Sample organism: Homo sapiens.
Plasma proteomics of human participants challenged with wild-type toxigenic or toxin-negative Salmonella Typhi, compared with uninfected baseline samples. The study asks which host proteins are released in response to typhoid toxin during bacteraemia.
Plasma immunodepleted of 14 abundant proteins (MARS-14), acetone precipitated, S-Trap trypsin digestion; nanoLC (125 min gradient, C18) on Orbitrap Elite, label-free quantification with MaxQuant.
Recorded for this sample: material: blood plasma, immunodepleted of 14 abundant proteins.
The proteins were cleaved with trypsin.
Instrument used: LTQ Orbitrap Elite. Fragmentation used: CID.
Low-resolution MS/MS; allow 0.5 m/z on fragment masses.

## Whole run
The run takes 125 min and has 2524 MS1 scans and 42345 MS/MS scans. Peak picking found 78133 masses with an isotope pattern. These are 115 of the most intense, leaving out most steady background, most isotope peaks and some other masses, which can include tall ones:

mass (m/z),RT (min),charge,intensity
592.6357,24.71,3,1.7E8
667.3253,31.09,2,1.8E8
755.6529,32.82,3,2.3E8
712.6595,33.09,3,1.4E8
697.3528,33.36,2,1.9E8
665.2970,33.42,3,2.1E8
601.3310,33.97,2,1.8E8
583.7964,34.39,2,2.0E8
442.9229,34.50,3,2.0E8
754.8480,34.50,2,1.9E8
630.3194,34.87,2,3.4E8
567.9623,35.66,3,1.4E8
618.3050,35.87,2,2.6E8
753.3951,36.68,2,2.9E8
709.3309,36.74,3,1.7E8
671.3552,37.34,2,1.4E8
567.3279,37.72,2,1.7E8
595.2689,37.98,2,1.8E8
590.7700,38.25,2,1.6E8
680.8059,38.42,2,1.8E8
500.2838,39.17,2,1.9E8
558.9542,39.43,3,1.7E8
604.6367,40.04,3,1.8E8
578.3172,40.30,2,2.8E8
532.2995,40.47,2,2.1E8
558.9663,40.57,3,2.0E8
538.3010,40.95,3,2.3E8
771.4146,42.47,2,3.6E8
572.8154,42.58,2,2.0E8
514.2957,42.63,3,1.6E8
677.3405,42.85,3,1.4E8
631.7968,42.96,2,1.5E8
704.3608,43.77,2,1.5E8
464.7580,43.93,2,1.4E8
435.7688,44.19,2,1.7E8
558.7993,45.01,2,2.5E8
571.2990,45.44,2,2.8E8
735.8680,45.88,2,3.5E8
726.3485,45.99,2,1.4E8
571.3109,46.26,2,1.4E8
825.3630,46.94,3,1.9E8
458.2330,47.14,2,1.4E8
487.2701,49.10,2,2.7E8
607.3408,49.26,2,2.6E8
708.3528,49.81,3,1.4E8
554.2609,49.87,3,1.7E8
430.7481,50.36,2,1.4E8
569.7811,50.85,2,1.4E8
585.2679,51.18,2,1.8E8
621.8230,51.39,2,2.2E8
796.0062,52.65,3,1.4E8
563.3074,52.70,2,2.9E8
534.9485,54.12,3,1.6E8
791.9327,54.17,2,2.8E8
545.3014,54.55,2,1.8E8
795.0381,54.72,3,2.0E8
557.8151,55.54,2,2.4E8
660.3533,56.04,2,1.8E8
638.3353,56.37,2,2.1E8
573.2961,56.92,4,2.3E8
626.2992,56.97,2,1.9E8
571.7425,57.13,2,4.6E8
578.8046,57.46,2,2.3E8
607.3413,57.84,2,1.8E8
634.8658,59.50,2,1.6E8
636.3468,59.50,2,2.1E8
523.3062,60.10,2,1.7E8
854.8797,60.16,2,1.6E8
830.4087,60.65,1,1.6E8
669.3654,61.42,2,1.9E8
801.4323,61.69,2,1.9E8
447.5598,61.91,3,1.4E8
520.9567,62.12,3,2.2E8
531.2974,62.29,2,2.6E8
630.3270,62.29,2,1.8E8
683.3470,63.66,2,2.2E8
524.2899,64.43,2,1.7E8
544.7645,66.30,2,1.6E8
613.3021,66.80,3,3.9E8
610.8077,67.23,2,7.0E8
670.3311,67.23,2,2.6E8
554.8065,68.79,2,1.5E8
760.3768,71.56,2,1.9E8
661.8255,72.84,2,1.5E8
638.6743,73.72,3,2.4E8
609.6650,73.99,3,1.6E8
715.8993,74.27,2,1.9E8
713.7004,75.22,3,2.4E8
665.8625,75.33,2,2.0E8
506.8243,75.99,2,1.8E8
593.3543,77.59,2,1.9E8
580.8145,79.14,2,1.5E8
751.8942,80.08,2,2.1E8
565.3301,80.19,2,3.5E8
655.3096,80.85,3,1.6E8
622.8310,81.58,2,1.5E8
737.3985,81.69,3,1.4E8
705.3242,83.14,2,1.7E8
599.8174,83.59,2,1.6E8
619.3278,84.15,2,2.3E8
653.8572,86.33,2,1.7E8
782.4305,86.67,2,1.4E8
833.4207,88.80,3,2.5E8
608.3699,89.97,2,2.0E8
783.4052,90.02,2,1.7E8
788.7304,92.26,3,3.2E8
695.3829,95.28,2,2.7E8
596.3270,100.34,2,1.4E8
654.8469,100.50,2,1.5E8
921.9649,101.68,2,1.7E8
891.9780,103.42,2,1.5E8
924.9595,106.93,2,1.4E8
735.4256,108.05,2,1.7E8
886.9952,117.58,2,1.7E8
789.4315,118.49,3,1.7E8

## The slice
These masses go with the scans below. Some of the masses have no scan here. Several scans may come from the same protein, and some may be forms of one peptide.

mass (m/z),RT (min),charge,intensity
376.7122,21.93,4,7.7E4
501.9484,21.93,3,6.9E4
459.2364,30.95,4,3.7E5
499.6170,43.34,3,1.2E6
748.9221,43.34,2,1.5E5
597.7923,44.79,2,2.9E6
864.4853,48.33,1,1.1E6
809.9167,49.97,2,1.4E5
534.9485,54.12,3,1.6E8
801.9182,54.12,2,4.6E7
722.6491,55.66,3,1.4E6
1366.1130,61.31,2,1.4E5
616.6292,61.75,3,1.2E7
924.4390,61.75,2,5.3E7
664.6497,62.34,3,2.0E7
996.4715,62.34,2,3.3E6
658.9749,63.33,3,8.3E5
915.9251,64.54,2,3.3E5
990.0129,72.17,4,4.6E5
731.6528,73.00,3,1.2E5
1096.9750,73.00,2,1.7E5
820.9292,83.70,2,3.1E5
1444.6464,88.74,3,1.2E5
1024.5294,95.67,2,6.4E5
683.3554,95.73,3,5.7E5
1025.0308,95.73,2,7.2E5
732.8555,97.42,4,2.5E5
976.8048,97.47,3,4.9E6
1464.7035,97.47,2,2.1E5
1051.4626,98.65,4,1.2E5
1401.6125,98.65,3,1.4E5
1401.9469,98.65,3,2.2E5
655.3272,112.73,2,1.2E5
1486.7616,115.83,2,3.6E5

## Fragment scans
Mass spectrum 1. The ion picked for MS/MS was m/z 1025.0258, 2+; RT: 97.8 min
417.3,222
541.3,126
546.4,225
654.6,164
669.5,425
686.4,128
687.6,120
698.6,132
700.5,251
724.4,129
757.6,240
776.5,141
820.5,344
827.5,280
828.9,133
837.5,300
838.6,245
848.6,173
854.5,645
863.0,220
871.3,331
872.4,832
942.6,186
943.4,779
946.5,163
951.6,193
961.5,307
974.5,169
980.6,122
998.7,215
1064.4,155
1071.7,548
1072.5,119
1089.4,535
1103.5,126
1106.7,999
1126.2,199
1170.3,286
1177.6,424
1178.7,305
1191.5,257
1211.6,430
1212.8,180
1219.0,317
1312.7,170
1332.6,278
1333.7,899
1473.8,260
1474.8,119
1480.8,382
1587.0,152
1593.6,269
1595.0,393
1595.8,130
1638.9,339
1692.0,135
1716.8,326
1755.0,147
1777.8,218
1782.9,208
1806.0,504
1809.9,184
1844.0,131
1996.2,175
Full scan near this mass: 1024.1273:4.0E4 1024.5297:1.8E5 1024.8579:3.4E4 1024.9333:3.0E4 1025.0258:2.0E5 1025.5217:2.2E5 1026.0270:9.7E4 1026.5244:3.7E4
Peak annotations: 686.4 is y6, 757.6 is y7, 872.4 is y8, 943.4 is y9, 1071.7 is y10, 1219.0 is y11, 1333.7 is y12, 1480.8 is y13, 1595.0 is y14, 854.5 is y15(2+), 1106.7 is b9, 1177.6 is b10, 1692.0 is b15, 1806.0 is b16, 698.6 is b6-H2O, 961.5 is b8-NH3, 1473.8 is b13-H2O, 541.3 is a5 or y5-NH3, 1072.5 is y10 isotope, 1178.7 is b10 isotope
Peptide call: LEVLNFDFQAN[Deamidated]AQLSNPK
Certainty: fair
Next best: LEVLNFDFQANAQ[Deamidated]LSNPK (speculative)
Localization is not certain.

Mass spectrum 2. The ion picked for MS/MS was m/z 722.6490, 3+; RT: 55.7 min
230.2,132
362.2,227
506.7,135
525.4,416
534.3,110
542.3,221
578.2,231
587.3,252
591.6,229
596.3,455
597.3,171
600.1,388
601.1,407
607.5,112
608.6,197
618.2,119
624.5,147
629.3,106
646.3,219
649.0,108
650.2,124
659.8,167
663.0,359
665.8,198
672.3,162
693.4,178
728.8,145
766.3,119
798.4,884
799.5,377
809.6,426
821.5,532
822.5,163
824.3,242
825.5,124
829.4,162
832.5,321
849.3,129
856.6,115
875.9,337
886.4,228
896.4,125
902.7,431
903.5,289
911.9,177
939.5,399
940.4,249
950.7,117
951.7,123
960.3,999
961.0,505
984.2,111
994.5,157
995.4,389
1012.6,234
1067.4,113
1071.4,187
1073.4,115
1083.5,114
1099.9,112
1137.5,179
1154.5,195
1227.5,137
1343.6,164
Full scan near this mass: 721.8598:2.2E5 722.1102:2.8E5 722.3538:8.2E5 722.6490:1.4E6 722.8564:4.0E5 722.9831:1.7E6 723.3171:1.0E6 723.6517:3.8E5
Peak annotations: 362.2 is y3, 525.4 is y4, 596.3 is y5, 824.3 is y7, 939.5 is y8, 1067.4 is y9, 534.3 is y9(2+), 1154.5 is y10, 659.8 is y11(2+), 230.2 is b2, 849.3 is b7, 1012.6 is b8, 1227.5 is b10, 728.8 is b12(2+), 821.5 is b14(2+), 902.7 is b15(2+), 960.3 is b16(2+), 693.4 is y6-H2O, 587.3 is b5-H2O, 995.4 is b8-NH3, 663.0 is b11-H2O(2+), 578.2 is y10(2+) or y5-H2O, 597.3 is y5 isotope, 825.5 is y7 isotope, 940.4 is y8 isotope
Peptide call: TQFNNN[Deamidated]EYSQDLDAYNTK
Certainty: speculative
Next best: TQFN[Deamidated]NNEYSQDLDAYNTK (speculative); TQFNN[Deamidated]NEYSQDLDAYNTK (speculative)
Localization is not certain.

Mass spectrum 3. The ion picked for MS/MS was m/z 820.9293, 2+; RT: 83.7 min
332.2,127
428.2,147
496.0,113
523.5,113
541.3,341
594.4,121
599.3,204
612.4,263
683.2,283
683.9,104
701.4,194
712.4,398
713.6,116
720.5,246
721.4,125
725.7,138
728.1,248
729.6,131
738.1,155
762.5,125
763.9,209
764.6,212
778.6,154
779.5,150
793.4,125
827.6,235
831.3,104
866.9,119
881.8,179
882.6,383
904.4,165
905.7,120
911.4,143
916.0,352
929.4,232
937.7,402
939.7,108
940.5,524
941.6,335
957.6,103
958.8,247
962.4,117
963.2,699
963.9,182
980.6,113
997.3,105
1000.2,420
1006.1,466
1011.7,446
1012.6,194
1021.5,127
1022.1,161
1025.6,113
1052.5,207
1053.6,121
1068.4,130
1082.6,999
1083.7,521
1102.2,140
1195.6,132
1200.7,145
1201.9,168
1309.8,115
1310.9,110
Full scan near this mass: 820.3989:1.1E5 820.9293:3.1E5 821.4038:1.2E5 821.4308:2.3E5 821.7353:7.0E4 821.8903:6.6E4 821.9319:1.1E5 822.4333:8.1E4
Peak annotations: 332.2 is y3, 599.3 is y6, 712.4 is y7, 827.6 is y8, 940.5 is y9, 1011.7 is y10, 1082.6 is y11, 1195.6 is y12, 728.1 is y15(2+), 701.4 is b8, 929.4 is b10, 1309.8 is b14, 428.2 is b5-H2O, 541.3 is b6-H2O, 612.4 is b7-H2O, 911.4 is b10-H2O, 713.6 is y7 isotope, 941.6 is y9 isotope, 1012.6 is y10 isotope, 1083.7 is y11 isotope, 1310.9 is b14 isotope
Peptide call: SVSDGIAALDLN[Ammonia-loss]AVANK
Certainty: fair
Next best: SVSDGIAALDLNAVAN[Ammonia-loss]K (speculative)
Localization is not certain.

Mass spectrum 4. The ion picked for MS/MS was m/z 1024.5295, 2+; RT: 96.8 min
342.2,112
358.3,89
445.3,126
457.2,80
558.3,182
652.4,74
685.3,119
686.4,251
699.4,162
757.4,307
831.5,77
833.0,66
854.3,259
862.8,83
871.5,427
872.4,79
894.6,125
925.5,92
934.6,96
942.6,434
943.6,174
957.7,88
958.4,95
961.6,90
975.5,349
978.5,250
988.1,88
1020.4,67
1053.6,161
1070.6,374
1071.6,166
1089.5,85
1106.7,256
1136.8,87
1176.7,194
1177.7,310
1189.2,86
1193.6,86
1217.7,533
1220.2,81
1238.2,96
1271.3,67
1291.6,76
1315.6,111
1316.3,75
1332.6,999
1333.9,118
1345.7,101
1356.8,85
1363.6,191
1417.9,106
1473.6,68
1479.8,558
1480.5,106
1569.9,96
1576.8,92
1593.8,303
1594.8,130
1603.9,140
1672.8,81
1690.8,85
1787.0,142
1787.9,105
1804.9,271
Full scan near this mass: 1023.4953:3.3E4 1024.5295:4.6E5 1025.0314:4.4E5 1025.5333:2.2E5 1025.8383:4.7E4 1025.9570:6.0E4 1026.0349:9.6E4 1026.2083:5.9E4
Peak annotations: 358.3 is y3, 445.3 is y4, 558.3 is y5, 686.4 is y6, 757.4 is y7, 871.5 is y8, 942.6 is y9, 1070.6 is y10, 1217.7 is y11, 1332.6 is y12, 1479.8 is y13, 1593.8 is y14, 854.3 is y15(2+), 342.2 is b3, 831.5 is b7, 978.5 is b8, 1106.7 is b9, 1177.7 is b10, 1291.6 is b11, 1603.9 is b14, 1690.8 is b15, 1804.9 is b16, 925.5 is y9-NH3, 1053.6 is y10-NH3, 1576.8 is y14-NH3, 699.4 is b6-NH3, 961.6 is b8-NH3, 1089.5 is b9-NH3, 1345.7 is b12-NH3, 1473.6 is b13-NH3, 1672.8 is b15-H2O, 872.4 is y8 isotope, 943.6 is y9 isotope, 1071.6 is y10 isotope, 1594.8 is y14 isotope
Peptide call: LEVLNFDFQANAQLSNPK
Certainty: firm

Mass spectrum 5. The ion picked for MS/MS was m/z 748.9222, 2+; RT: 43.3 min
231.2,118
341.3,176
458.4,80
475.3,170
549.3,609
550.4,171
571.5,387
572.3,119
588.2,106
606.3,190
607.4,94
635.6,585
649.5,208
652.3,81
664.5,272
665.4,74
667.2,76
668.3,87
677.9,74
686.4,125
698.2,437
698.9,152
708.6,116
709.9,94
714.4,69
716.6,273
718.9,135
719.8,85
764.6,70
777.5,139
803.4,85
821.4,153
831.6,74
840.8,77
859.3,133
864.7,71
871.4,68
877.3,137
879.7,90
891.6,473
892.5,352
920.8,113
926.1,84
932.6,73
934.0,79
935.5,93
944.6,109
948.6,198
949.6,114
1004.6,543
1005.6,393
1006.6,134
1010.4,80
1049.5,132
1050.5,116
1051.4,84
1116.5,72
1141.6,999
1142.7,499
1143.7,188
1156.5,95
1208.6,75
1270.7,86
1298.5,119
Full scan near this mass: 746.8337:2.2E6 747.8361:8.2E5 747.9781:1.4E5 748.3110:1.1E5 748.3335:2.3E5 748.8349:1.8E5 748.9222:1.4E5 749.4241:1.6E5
Peak annotations: 549.3 is y4, 664.5 is y5, 777.5 is y6, 891.6 is y7, 1004.6 is y8, 1141.6 is y9, 571.5 is y9(2+), 635.6 is y10(2+), 606.3 is b5, 948.6 is b8, 475.3 is b4-H2O, 550.4 is y4 isotope, 607.4 is b5 isotope, 665.4 is y5 isotope, 949.6 is b8 isotope, 1005.6 is y8 isotope, 1142.7 is y9 isotope
Peptide call: NLKHINIDQFVR
Certainty: firm

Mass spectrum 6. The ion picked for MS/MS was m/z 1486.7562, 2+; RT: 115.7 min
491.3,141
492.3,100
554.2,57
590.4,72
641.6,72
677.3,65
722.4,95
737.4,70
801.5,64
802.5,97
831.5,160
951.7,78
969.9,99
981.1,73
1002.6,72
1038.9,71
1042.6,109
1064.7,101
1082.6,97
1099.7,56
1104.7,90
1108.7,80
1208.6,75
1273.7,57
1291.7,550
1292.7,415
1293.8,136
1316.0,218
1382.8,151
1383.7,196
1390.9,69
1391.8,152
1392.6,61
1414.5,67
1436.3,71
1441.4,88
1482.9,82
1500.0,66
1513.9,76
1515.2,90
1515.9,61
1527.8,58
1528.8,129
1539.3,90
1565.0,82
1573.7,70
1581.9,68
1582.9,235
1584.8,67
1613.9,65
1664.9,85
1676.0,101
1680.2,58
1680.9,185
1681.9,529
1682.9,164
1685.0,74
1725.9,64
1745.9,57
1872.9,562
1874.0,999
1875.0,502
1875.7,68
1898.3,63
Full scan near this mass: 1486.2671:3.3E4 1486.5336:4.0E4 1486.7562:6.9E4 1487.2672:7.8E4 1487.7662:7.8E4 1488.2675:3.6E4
Peak annotations: 491.3 is y4, 590.4 is y5, 831.5 is y7, 1291.7 is y11, 1390.9 is y12, 1527.8 is y13, 1872.9 is y16, 1002.6 is y17(2+), 1108.7 is y19(2+), 1316.0 is y23(2+), 1582.9 is b14, 1681.9 is b15, 1273.7 is y11-H2O, 1099.7 is y19-H2O(2+), 554.2 is b5-NH3, 1082.6 is b10-H2O, 1565.0 is b14-H2O, 1664.9 is b15-NH3, 1292.7 is y11 isotope, 1682.9 is b15 isotope
Peptide call: LNDLN[Deamidated]SVLVMPTFHVPFTDLQVPSC[Carbamidomethyl]K
Certainty: tentative
Next best: LN[Deamidated]DLNSVLVMPTFHVPFTDLQVPSC[Carbamidomethyl]K (speculative)
Localization is not certain.

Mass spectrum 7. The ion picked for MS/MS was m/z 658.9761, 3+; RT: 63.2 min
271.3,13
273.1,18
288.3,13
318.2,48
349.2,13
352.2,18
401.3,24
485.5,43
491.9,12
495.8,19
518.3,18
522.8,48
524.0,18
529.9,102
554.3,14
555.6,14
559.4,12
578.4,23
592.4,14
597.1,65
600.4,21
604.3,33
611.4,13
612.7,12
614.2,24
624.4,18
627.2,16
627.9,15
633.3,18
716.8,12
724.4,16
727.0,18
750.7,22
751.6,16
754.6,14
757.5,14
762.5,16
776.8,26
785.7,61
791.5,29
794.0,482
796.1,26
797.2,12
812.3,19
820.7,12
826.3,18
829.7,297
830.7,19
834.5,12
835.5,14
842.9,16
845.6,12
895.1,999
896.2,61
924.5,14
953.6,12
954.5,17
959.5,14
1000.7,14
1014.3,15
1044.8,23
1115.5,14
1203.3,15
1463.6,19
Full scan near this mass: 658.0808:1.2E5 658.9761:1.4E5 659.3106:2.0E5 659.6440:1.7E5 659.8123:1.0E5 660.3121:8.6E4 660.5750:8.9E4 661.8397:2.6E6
Peak annotations: 794.0 is y15(2+), 529.9 is y15(3+), 829.7 is y16(2+), 895.1 is y17(2+), 597.1 is y17(3+), 318.2 is b3
Peptide call: SVMAPFTMTIDAHTNGN[Ammonia-loss]GK
Certainty: speculative
Next best: SVMAPFTMTIDAHTN[Ammonia-loss]GNGK (speculative)
Localization is not certain.

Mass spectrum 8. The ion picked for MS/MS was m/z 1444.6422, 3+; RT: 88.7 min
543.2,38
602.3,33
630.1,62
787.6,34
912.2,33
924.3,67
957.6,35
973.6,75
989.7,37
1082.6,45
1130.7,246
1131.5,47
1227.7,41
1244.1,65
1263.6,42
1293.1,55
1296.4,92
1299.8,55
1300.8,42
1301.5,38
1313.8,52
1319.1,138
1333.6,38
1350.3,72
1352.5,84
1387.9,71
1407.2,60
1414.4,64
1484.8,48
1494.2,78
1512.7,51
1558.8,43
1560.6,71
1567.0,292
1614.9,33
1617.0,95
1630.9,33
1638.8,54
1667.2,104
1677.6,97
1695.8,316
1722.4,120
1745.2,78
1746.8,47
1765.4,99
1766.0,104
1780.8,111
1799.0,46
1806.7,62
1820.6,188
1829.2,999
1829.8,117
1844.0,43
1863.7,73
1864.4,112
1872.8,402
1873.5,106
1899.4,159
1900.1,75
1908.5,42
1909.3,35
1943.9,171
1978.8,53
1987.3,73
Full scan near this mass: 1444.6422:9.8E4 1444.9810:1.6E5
Peak annotations: none made
Peptide call: not identified

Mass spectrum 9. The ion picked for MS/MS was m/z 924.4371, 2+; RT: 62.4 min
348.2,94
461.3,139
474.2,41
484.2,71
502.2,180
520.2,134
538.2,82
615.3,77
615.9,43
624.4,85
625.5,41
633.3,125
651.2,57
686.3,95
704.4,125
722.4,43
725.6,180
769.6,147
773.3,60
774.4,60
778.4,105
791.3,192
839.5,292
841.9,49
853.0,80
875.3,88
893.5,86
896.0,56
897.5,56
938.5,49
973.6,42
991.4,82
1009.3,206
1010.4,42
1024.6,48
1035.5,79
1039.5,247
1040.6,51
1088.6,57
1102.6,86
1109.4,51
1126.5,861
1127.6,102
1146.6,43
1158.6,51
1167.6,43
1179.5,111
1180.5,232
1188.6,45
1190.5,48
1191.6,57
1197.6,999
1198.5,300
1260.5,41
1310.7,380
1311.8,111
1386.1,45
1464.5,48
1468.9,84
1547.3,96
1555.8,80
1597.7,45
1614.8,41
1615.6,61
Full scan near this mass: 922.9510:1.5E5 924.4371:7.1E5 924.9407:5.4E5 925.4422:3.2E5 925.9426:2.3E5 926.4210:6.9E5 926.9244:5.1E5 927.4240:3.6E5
Peak annotations: 348.2 is y3, 461.3 is y4, 624.4 is y5, 839.5 is y7, 1039.5 is y9, 1126.5 is y10, 1197.6 is y11, 1310.7 is y12, 1468.9 is y14, 1555.8 is y15, 778.4 is y15(2+), 538.2 is b5, 651.2 is b6, 722.4 is b7, 938.5 is b9, 1009.3 is b10, 1614.8 is b15, 893.5 is y8-NH3, 1179.5 is y11-H2O, 1180.5 is y11-NH3, 769.6 is y15-H2O(2+), 520.2 is b5-H2O, 633.3 is b6-H2O, 704.4 is b7-H2O, 791.3 is b8-H2O, 991.4 is b10-H2O, 1597.7 is b15-NH3, 625.5 is y5 isotope, 1010.4 is b10 isotope, 1040.6 is y9 isotope, 1127.6 is y10 isotope, 1198.5 is y11 isotope, 1311.8 is y12 isotope
Peptide call: EYSGTIASEANTYLNSK
Certainty: firm

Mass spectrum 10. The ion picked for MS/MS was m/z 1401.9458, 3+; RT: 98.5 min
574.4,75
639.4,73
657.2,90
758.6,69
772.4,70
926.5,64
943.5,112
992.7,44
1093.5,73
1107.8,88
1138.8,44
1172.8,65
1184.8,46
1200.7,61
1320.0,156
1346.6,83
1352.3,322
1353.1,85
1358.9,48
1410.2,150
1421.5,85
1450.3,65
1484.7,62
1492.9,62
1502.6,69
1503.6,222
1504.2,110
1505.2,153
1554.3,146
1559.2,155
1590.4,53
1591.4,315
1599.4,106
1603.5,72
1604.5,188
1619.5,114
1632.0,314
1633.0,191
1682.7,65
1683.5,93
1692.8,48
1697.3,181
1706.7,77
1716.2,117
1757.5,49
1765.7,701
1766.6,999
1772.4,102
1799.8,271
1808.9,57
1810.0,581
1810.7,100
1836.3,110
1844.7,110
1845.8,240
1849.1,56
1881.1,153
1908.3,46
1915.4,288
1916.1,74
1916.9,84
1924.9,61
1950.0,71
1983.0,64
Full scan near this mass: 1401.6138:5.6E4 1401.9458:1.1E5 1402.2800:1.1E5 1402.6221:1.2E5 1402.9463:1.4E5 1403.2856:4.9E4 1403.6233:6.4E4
Peak annotations: 758.6 is y7, 1619.5 is y13, 1503.6 is y25(2+), 1603.5 is y27(2+), 1632.0 is y28(2+), 1765.7 is y31(2+), 1808.9 is y32(2+), 1844.7 is y33(2+), 772.4 is b9, 1502.6 is b17, 1772.4 is b33(2+), 1836.3 is b34(2+), 1799.8 is y32-H2O(2+), 1484.7 is b17-H2O
Peptide call: GISTSAASPAVGTVGMDMDEDDDFSKWN[Deamidated]FYYSPQSSPDK
Certainty: speculative
Next best: GISTSAASPAVGTVGMDMDEDDDFSKWNFYYSPQ[Deamidated]SSPDK (speculative)
Localization is not certain.

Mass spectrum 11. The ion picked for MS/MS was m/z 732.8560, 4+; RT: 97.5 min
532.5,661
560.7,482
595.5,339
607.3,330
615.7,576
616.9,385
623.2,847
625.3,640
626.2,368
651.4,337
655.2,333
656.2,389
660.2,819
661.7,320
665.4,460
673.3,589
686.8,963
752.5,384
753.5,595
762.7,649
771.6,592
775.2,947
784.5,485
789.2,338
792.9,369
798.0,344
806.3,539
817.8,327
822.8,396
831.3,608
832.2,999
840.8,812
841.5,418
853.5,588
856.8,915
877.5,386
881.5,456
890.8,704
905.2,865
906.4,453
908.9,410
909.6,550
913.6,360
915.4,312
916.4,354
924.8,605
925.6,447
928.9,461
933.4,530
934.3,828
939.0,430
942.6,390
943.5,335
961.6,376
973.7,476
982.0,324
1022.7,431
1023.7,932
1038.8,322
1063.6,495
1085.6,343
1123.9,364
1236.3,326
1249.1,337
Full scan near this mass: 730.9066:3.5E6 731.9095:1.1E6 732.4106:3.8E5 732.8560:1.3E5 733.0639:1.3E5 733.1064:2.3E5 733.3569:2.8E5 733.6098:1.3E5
Peak annotations: 665.4 is y6, 752.5 is y7, 853.5 is y8, 1063.6 is y10, 806.3 is y15(2+), 905.2 is b16(2+), 933.4 is b17(2+), 982.0 is b18(2+), 1038.8 is b19(2+)
Peptide call: FSDEGTHESQISFTIEGPLTSFGLSNK
Certainty: good

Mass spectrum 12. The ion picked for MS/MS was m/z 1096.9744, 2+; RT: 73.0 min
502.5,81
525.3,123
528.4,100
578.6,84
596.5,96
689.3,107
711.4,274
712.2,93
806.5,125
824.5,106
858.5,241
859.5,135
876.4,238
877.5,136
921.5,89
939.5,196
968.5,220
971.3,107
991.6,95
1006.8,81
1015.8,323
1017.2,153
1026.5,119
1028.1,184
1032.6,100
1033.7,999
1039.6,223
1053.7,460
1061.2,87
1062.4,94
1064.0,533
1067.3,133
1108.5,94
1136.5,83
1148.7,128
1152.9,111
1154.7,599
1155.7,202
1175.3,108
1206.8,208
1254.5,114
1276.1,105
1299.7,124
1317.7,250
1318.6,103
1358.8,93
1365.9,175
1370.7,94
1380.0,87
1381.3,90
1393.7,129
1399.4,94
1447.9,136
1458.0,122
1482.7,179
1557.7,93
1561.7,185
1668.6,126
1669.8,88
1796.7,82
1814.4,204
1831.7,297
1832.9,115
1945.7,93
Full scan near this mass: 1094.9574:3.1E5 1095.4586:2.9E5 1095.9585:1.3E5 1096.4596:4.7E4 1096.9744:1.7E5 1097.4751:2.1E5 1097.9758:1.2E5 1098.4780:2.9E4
Peak annotations: 525.3 is y4, 596.5 is y5, 711.4 is y6, 824.5 is y7, 939.5 is y8, 1154.7 is y10, 1317.7 is y11, 968.5 is y16(2+), 1032.6 is y17(2+), 876.4 is b7, 1039.6 is b8, 1254.5 is b10, 1482.7 is b12, 1668.6 is b14, 1831.7 is b15, 806.5 is y7-H2O, 921.5 is y8-H2O, 1299.7 is y11-H2O, 858.5 is b7-H2O, 1108.5 is b9-H2O, 712.2 is y6 isotope, 877.5 is b7 isotope, 1155.7 is y10 isotope, 1318.6 is y11 isotope, 1669.8 is b14 isotope, 1832.9 is b15 isotope
Peptide call: [Formyl]-TQFNNNEYSQDLDAYNTK
Certainty: good

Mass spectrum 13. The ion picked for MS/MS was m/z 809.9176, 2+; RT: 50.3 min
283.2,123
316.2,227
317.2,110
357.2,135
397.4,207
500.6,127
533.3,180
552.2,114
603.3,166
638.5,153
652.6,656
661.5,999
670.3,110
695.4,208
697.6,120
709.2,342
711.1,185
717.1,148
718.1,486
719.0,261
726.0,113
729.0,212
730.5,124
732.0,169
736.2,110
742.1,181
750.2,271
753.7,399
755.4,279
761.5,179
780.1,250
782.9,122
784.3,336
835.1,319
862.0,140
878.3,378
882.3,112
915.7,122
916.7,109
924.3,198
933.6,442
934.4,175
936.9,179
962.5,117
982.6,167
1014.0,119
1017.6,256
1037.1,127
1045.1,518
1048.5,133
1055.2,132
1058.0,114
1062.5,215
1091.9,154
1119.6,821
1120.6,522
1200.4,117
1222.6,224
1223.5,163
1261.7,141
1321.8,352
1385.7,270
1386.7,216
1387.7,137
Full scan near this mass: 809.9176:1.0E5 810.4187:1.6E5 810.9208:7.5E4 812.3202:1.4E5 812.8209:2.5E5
Peak annotations: 397.4 is y3, 638.5 is y5, 695.4 is y6, 933.6 is y8, 1062.5 is y9, 1119.6 is y10, 1321.8 is y11, 661.5 is y11(2+), 718.1 is y12(2+), 753.7 is y13(2+), 1222.6 is b11, 1385.7 is b12, 934.4 is y8 isotope, 1120.6 is y10 isotope, 1223.5 is b11 isotope, 1386.7 is b12 isotope
Peptide call: LALW[Oxidation]GEHTGQLYSK
Certainty: good

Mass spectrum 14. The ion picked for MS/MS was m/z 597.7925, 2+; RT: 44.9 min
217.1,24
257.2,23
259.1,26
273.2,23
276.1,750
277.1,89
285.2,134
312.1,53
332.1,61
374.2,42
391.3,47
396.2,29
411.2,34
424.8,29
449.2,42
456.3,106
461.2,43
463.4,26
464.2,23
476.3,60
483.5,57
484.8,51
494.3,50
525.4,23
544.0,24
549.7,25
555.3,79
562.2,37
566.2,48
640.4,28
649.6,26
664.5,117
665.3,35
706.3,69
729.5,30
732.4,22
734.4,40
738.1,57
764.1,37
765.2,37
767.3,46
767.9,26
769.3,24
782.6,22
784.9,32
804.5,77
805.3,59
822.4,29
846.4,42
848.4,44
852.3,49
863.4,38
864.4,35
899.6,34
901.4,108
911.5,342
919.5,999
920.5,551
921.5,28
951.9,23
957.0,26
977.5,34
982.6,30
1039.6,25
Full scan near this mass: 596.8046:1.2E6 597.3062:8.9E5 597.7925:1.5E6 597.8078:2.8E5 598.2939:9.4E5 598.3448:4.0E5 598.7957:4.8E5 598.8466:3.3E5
Peak annotations: 276.1 is y2, 391.3 is y3, 734.4 is y6, 461.2 is b3, 562.2 is b4, 804.5 is b6, 919.5 is b7, 374.2 is y3-NH3, 846.4 is y7-NH3, 901.4 is b7-H2O, 920.5 is b7 isotope
Peptide call: [Formyl]-FRETLEDTR
Certainty: fair

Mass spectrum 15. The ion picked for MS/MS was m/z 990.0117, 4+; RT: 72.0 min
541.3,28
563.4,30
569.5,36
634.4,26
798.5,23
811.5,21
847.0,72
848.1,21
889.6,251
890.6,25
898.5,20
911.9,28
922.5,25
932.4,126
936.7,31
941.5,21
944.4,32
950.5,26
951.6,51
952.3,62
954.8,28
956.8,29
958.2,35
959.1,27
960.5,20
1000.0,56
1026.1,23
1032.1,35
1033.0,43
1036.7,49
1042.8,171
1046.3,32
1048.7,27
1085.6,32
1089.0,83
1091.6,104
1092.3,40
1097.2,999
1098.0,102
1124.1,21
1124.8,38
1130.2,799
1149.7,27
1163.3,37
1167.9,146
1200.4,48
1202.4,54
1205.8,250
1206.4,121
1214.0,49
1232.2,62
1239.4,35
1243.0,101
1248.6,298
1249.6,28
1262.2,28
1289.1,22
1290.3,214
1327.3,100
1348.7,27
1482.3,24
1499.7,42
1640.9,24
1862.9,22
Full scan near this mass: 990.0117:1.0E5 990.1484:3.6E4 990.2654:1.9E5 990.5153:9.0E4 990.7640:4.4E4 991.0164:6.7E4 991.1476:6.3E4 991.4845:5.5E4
Peak annotations: 1048.7 is y10, 1032.1 is y19(2+), 1089.0 is y20(2+), 1042.8 is y29(3+), 1097.2 is y30(3+), 1130.2 is y31(3+), 1167.9 is y32(3+), 1205.8 is y33(3+), 1248.6 is y34(3+), 569.5 is b5, 960.5 is b8, 932.4 is a8
Peptide call: VNQNLVYESGSLNFSKLEIQSQVDSQHVGHSVLTAK at M+1
Certainty: fair
Next best: VNQNLVYESGSLN[Deamidated]FSKLEIQSQVDSQHVGHSVLTAK (speculative); VNQNLVYESGSLNFSKLEIQ[Deamidated]SQVDSQHVGHSVLTAK (speculative)

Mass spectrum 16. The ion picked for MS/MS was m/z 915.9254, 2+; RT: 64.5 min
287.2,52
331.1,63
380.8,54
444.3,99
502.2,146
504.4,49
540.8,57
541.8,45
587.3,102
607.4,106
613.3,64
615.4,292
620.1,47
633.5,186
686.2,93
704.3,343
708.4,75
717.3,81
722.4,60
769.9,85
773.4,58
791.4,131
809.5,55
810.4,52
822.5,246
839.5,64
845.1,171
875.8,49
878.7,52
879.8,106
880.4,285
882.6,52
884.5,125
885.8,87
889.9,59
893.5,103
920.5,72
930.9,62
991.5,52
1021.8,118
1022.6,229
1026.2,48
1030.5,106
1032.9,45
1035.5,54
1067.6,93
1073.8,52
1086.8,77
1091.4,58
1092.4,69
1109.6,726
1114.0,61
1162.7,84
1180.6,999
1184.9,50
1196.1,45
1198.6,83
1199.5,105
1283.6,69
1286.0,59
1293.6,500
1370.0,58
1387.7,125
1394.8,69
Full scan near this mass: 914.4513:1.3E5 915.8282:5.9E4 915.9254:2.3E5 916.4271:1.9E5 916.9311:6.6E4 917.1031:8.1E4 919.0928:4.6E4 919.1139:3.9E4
Relative to scan 9, this peptide measures about 17.02 Da lighter. Shared peaks include that scan's b7. Moved by the same mass: scan 9's y3 to 331.1, y4 to 444.3, y5 to 607.4, y7 to 822.5, y9 to 1022.6.
Peak annotations: 331.1 is y3, 444.3 is y4, 607.4 is y5, 708.4 is y6, 822.5 is y7, 893.5 is y8, 1022.6 is y9, 1109.6 is y10, 1180.6 is y11, 1293.6 is y12, 1394.8 is y13, 769.9 is y15(2+), 722.4 is b7, 809.5 is b8, 1387.7 is b13, 1162.7 is y11-H2O, 633.5 is b6-H2O, 704.3 is b7-H2O, 791.4 is b8-H2O, 920.5 is b9-H2O, 991.5 is b10-H2O
Peptide call: EYSGTIASEANTYLN[Ammonia-loss]SK
Certainty: fair

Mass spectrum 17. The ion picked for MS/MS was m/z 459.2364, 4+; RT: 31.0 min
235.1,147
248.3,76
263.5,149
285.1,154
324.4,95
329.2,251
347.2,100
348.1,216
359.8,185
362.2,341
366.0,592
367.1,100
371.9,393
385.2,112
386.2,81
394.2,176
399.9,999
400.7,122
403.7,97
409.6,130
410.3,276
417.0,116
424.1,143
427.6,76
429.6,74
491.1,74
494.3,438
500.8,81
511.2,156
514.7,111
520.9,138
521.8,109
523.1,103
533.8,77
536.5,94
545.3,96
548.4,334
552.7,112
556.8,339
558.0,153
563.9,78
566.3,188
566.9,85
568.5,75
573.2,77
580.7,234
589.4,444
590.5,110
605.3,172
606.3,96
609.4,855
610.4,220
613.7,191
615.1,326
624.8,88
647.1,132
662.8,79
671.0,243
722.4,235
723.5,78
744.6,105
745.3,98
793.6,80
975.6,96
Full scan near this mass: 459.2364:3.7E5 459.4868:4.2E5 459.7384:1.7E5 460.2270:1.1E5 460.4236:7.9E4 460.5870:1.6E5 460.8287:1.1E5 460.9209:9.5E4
Peak annotations: 347.2 is y3, 494.3 is y4, 609.4 is y5, 722.4 is y6, 511.2 is y9(2+), 589.4 is y10(2+), 647.1 is y11(2+), 285.1 is b2, 556.8 is b9(2+), 371.9 is b9(3+), 613.7 is b10(2+), 671.0 is b11(2+), 744.6 is b12(2+), 329.2 is b5(2+) or y3-H2O, 610.4 is y5 isotope, 723.5 is y6 isotope
Peptide call: HFEKN[Deamidated]RNNALDFVTK
Certainty: tentative
Next best: HFEKNRN[Deamidated]NALDFVTK (speculative); HFEKNRNN[Deamidated]ALDFVTK (speculative)
Localization is not certain.

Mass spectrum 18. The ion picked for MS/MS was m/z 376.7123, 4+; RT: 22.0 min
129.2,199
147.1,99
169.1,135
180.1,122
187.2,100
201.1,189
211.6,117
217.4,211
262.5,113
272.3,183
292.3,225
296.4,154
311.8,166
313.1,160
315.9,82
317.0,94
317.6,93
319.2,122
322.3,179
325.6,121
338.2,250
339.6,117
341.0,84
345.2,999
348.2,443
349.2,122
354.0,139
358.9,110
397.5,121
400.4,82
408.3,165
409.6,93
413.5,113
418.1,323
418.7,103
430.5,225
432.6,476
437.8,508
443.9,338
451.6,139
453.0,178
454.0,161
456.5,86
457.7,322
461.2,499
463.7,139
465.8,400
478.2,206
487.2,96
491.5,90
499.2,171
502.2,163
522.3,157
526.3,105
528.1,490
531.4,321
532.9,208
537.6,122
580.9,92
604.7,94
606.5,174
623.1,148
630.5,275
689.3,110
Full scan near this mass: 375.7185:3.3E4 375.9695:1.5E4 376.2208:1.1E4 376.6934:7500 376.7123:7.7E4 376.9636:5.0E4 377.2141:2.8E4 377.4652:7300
Peak annotations: 147.1 is y1, 531.4 is y5, 630.5 is y6, 408.3 is y8(2+), 465.8 is y9(2+), 522.3 is y10(2+), 461.2 is b4, 689.3 is b6, 345.2 is b6(2+), 437.8 is b8(2+), 487.2 is b9(2+), 623.1 is b12(2+), 418.1 is y4 or y12(3+)
Peptide call: HDAHLN[Deamidated]GKVIGTLK
Certainty: firm

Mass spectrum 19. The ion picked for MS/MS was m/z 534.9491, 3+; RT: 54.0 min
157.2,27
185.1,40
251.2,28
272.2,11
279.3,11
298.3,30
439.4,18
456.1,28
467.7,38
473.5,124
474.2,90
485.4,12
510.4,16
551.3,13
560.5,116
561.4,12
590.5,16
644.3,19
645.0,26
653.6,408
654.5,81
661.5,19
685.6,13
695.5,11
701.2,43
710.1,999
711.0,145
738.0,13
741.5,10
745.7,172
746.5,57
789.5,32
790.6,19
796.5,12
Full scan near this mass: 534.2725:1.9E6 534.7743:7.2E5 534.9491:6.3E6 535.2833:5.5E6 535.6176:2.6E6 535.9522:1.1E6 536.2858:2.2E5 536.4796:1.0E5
Compared with scan 13, this peptide measures about 16.00 Da lighter. Shifted by that mass, divided by the ion's charge: that scan's y11(2+) to 653.6, y12(2+) to 710.1, y13(2+) to 745.7.
Peak annotations: 560.5 is y10(2+), 653.6 is y11(2+), 710.1 is y12(2+), 745.7 is y13(2+), 185.1 is b2, 298.3 is b3, 789.5 is b7-H2O, 157.2 is a2, 790.6 is b7-H2O isotope
Peptide call: LALWGEHTGQLYSK
Certainty: firm

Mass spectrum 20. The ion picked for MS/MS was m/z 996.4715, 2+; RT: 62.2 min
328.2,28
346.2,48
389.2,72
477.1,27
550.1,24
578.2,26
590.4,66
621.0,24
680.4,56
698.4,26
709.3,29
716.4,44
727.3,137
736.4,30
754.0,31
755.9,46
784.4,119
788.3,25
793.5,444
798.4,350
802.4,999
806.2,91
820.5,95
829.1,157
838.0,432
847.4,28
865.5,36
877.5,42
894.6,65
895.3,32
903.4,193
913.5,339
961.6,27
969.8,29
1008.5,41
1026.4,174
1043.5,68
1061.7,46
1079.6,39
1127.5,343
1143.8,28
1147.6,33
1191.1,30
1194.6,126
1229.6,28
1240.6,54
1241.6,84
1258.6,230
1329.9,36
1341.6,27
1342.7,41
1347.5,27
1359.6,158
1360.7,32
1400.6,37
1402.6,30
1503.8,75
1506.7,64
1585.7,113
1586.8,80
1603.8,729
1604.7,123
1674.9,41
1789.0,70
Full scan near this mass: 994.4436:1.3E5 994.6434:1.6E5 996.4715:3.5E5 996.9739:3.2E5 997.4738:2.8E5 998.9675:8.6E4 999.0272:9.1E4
Peak annotations: 590.4 is y6, 727.3 is y7, 798.4 is y8, 913.5 is y9, 1026.4 is y10, 1127.5 is y11, 1258.6 is y12, 1359.6 is y13, 680.4 is y13(2+), 1506.7 is y14, 754.0 is y14(2+), 1603.8 is y15, 802.4 is y15(2+), 903.4 is y17(2+), 389.2 is b4, 865.5 is b8, 1079.6 is b10, 1194.6 is b11, 1402.6 is b13, 1503.8 is b14, 709.3 is y7-H2O, 895.3 is y9-H2O, 1008.5 is y10-H2O, 1240.6 is y12-H2O, 1241.6 is y12-NH3, 1341.6 is y13-H2O, 1585.7 is y15-H2O, 793.5 is y15-H2O(2+), 716.4 is b7-H2O, 847.4 is b8-H2O, 829.1 is y16-H2O(2+) or b16-H2O(2+), 838.0 is y16(2+) or b16(2+), 1360.7 is y13 isotope, 1604.7 is y15 isotope
Peptide call: SVMAPFTMTIDAHTNGNGK
Certainty: firm

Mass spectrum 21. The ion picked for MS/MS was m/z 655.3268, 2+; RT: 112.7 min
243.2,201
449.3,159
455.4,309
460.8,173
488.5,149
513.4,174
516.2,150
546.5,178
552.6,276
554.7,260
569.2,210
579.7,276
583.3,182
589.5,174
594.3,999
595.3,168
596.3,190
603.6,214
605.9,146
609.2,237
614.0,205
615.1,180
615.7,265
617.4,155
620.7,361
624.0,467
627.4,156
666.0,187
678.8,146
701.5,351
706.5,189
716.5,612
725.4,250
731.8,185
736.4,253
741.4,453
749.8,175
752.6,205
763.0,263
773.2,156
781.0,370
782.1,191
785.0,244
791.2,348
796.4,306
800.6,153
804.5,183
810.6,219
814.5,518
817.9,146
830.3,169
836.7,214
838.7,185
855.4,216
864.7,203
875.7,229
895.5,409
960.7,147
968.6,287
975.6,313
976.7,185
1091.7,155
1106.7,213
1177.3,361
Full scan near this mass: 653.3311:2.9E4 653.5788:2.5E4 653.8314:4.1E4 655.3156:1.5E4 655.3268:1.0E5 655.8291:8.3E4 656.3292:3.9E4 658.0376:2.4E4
Compared with scan 4, the neutral mass is about 738.41 Da lighter. The peaks in common include that scan's b9. Moved by the same mass: that scan's y12 to 594.3 (y5 here), y13 to 741.4 (y6 here), y14 to 855.4 (y7 here).
Peak annotations: 594.3 is y5, 741.4 is y6, 855.4 is y7, 968.6 is y8, 243.2 is b2, 455.4 is b4, 716.5 is b6, 1106.7 is b9, 595.3 is y5 isotope
Peptide call: LEVLNFDFQAN
Certainty: firm

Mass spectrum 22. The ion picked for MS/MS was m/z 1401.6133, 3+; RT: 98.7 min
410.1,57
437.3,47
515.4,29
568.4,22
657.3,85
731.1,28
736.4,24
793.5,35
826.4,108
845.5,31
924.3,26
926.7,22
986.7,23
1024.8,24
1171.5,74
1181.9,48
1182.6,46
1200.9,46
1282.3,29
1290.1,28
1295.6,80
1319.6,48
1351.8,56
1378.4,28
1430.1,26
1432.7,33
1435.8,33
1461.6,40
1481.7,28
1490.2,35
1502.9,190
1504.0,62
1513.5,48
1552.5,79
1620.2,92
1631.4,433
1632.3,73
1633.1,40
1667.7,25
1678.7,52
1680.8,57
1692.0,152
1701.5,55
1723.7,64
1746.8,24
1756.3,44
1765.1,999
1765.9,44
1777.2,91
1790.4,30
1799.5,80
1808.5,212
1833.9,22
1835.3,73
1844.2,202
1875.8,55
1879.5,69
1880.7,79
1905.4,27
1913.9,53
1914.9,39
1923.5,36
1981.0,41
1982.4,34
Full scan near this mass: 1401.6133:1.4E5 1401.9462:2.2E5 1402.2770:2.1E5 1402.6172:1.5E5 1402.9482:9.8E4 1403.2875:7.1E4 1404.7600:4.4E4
Peak annotations: 845.5 is y8, 1171.5 is y10, 1432.7 is y12, 1746.8 is y14, 1833.9 is y15, 1981.0 is y16, 1631.4 is y28(2+), 1680.8 is y29(2+), 1765.1 is y31(2+), 1808.5 is y32(2+), 1844.2 is y33(2+), 1799.5 is y32-H2O(2+), 657.3 is b8-H2O, 826.4 is b10-NH3, 1502.9 is b17 or y25(2+)
Peptide call: GISTSAASPAVGTVGMDMDEDDDFSKWNFYYSPQSSPDK
Certainty: good

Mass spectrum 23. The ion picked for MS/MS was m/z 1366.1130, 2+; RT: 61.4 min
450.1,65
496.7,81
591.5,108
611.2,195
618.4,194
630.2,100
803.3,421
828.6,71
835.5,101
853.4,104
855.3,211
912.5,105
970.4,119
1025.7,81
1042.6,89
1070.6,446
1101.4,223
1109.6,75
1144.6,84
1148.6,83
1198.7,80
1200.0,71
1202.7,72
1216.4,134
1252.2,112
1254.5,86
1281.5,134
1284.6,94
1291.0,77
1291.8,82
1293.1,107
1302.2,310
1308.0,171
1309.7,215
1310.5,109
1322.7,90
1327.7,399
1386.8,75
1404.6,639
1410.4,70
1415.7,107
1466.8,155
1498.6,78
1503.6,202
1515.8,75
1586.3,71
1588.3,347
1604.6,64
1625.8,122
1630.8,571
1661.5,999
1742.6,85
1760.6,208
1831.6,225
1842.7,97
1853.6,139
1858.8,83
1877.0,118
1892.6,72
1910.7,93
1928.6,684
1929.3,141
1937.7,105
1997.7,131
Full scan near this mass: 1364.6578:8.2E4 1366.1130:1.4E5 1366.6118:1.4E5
Peak annotations: 611.2 is y5, 855.3 is y7, 970.4 is y8, 1101.4 is y9, 1216.4 is y10, 1404.6 is y12, 1503.6 is y13, 1604.6 is y14, 1661.5 is y15, 1760.6 is y16, 1831.6 is y17, 1928.6 is y18, 1302.2 is y26(2+), 803.3 is b9, 1070.6 is b12, 1327.7 is b15, 1515.8 is b17, 1630.8 is b18, 1877.0 is b20, 1586.3 is y14-H2O, 1742.6 is y16-H2O, 1910.7 is y18-H2O, 1109.6 is b13-H2O, 1309.7 is b15-H2O, 1498.6 is b17-NH3, 1858.8 is b20-H2O, 1042.6 is a12, 1293.1 is b26(2+) or y26-H2O(2+)
Peptide call: KGISTSAASPAVGTVGMDMDEDDDFSK
Certainty: firm

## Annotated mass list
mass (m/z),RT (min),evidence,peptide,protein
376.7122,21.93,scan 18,HDAHLN[Deamidated]GKVIGTLK,APOB
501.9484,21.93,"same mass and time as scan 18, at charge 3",HDAHLN[Deamidated]GKVIGTLK,APOB
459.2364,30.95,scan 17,HFEKN[Deamidated]RNNALDFVTK (site uncertain),APOB
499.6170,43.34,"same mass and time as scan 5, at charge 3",NLKHINIDQFVR,APOB
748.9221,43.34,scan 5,NLKHINIDQFVR,APOB
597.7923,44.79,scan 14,[Formyl]-FRETLEDTR (uncertain),"APOB, if the peptide is right"
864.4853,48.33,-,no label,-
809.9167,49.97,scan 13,LALW[Oxidation]GEHTGQLYSK,APOB
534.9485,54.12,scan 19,LALWGEHTGQLYSK,APOB
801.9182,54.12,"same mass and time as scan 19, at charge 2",LALWGEHTGQLYSK,APOB
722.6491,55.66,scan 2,TQFNNN[Deamidated]EYSQDLDAYNTK (site uncertain),APOB
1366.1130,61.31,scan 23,KGISTSAASPAVGTVGMDMDEDDDFSK,APOB
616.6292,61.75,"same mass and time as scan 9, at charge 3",EYSGTIASEANTYLNSK,APOB
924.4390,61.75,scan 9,EYSGTIASEANTYLNSK,APOB
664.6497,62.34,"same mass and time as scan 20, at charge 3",SVMAPFTMTIDAHTNGNGK,APOB
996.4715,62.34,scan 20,SVMAPFTMTIDAHTNGNGK,APOB
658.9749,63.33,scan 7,SVMAPFTMTIDAHTNGN[Ammonia-loss]GK (only a guess),"APOB, if the peptide is right"
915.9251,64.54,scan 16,EYSGTIASEANTYLN[Ammonia-loss]SK (uncertain),"APOB, if the peptide is right"
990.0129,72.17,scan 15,VNQNLVYESGSLNFSKLEIQSQVDSQHVGHSVLTAK at M+1 (modification uncertain),APOB
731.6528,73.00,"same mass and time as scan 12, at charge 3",[Formyl]-TQFNNNEYSQDLDAYNTK,APOB
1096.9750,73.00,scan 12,[Formyl]-TQFNNNEYSQDLDAYNTK,APOB
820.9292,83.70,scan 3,SVSDGIAALDLN[Ammonia-loss]AVANK (uncertain),"APOB, if the peptide is right"
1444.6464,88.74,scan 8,no label,-
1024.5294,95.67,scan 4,LEVLNFDFQANAQLSNPK,APOB
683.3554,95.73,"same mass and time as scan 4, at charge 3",LEVLNFDFQANAQLSNPK,APOB
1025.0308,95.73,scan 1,LEVLNFDFQAN[Deamidated]AQLSNPK (site uncertain),APOB
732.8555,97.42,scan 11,FSDEGTHESQISFTIEGPLTSFGLSNK,APOB
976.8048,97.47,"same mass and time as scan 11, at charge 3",FSDEGTHESQISFTIEGPLTSFGLSNK,APOB
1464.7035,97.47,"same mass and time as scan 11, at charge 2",FSDEGTHESQISFTIEGPLTSFGLSNK,APOB
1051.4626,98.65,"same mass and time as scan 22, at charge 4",GISTSAASPAVGTVGMDMDEDDDFSKWNFYYSPQSSPDK,APOB
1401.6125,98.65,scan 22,GISTSAASPAVGTVGMDMDEDDDFSKWNFYYSPQSSPDK,APOB
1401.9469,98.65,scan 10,GISTSAASPAVGTVGMDMDEDDDFSKWN[Deamidated]FYYSPQSSPDK (only a guess),"APOB, if the peptide is right"
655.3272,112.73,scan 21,LEVLNFDFQAN,APOB
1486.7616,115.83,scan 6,LNDLN[Deamidated]SVLVMPTFHVPFTDLQVPSC[Carbamidomethyl]K (uncertain),"APOB, if the peptide is right"

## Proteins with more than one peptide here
- Scans 1, 2, 4, 5, 9, 11, 12, 13, 15, 17, 18, 19, 20, 21, 22 and 23: 13 peptides of Apolipoprotein B-100 (APOB, P04114). These scans cover residues 1898-1930, 1985-2002, 2098-2109, 2801-2818, 2936-2962, 2970-3005, 3021-3034, 3207-3221, 3508-3524 and 3995-4034 of its 4563 residues. Scans 3, 6, 7, 10, 14 and 16 may belong here too.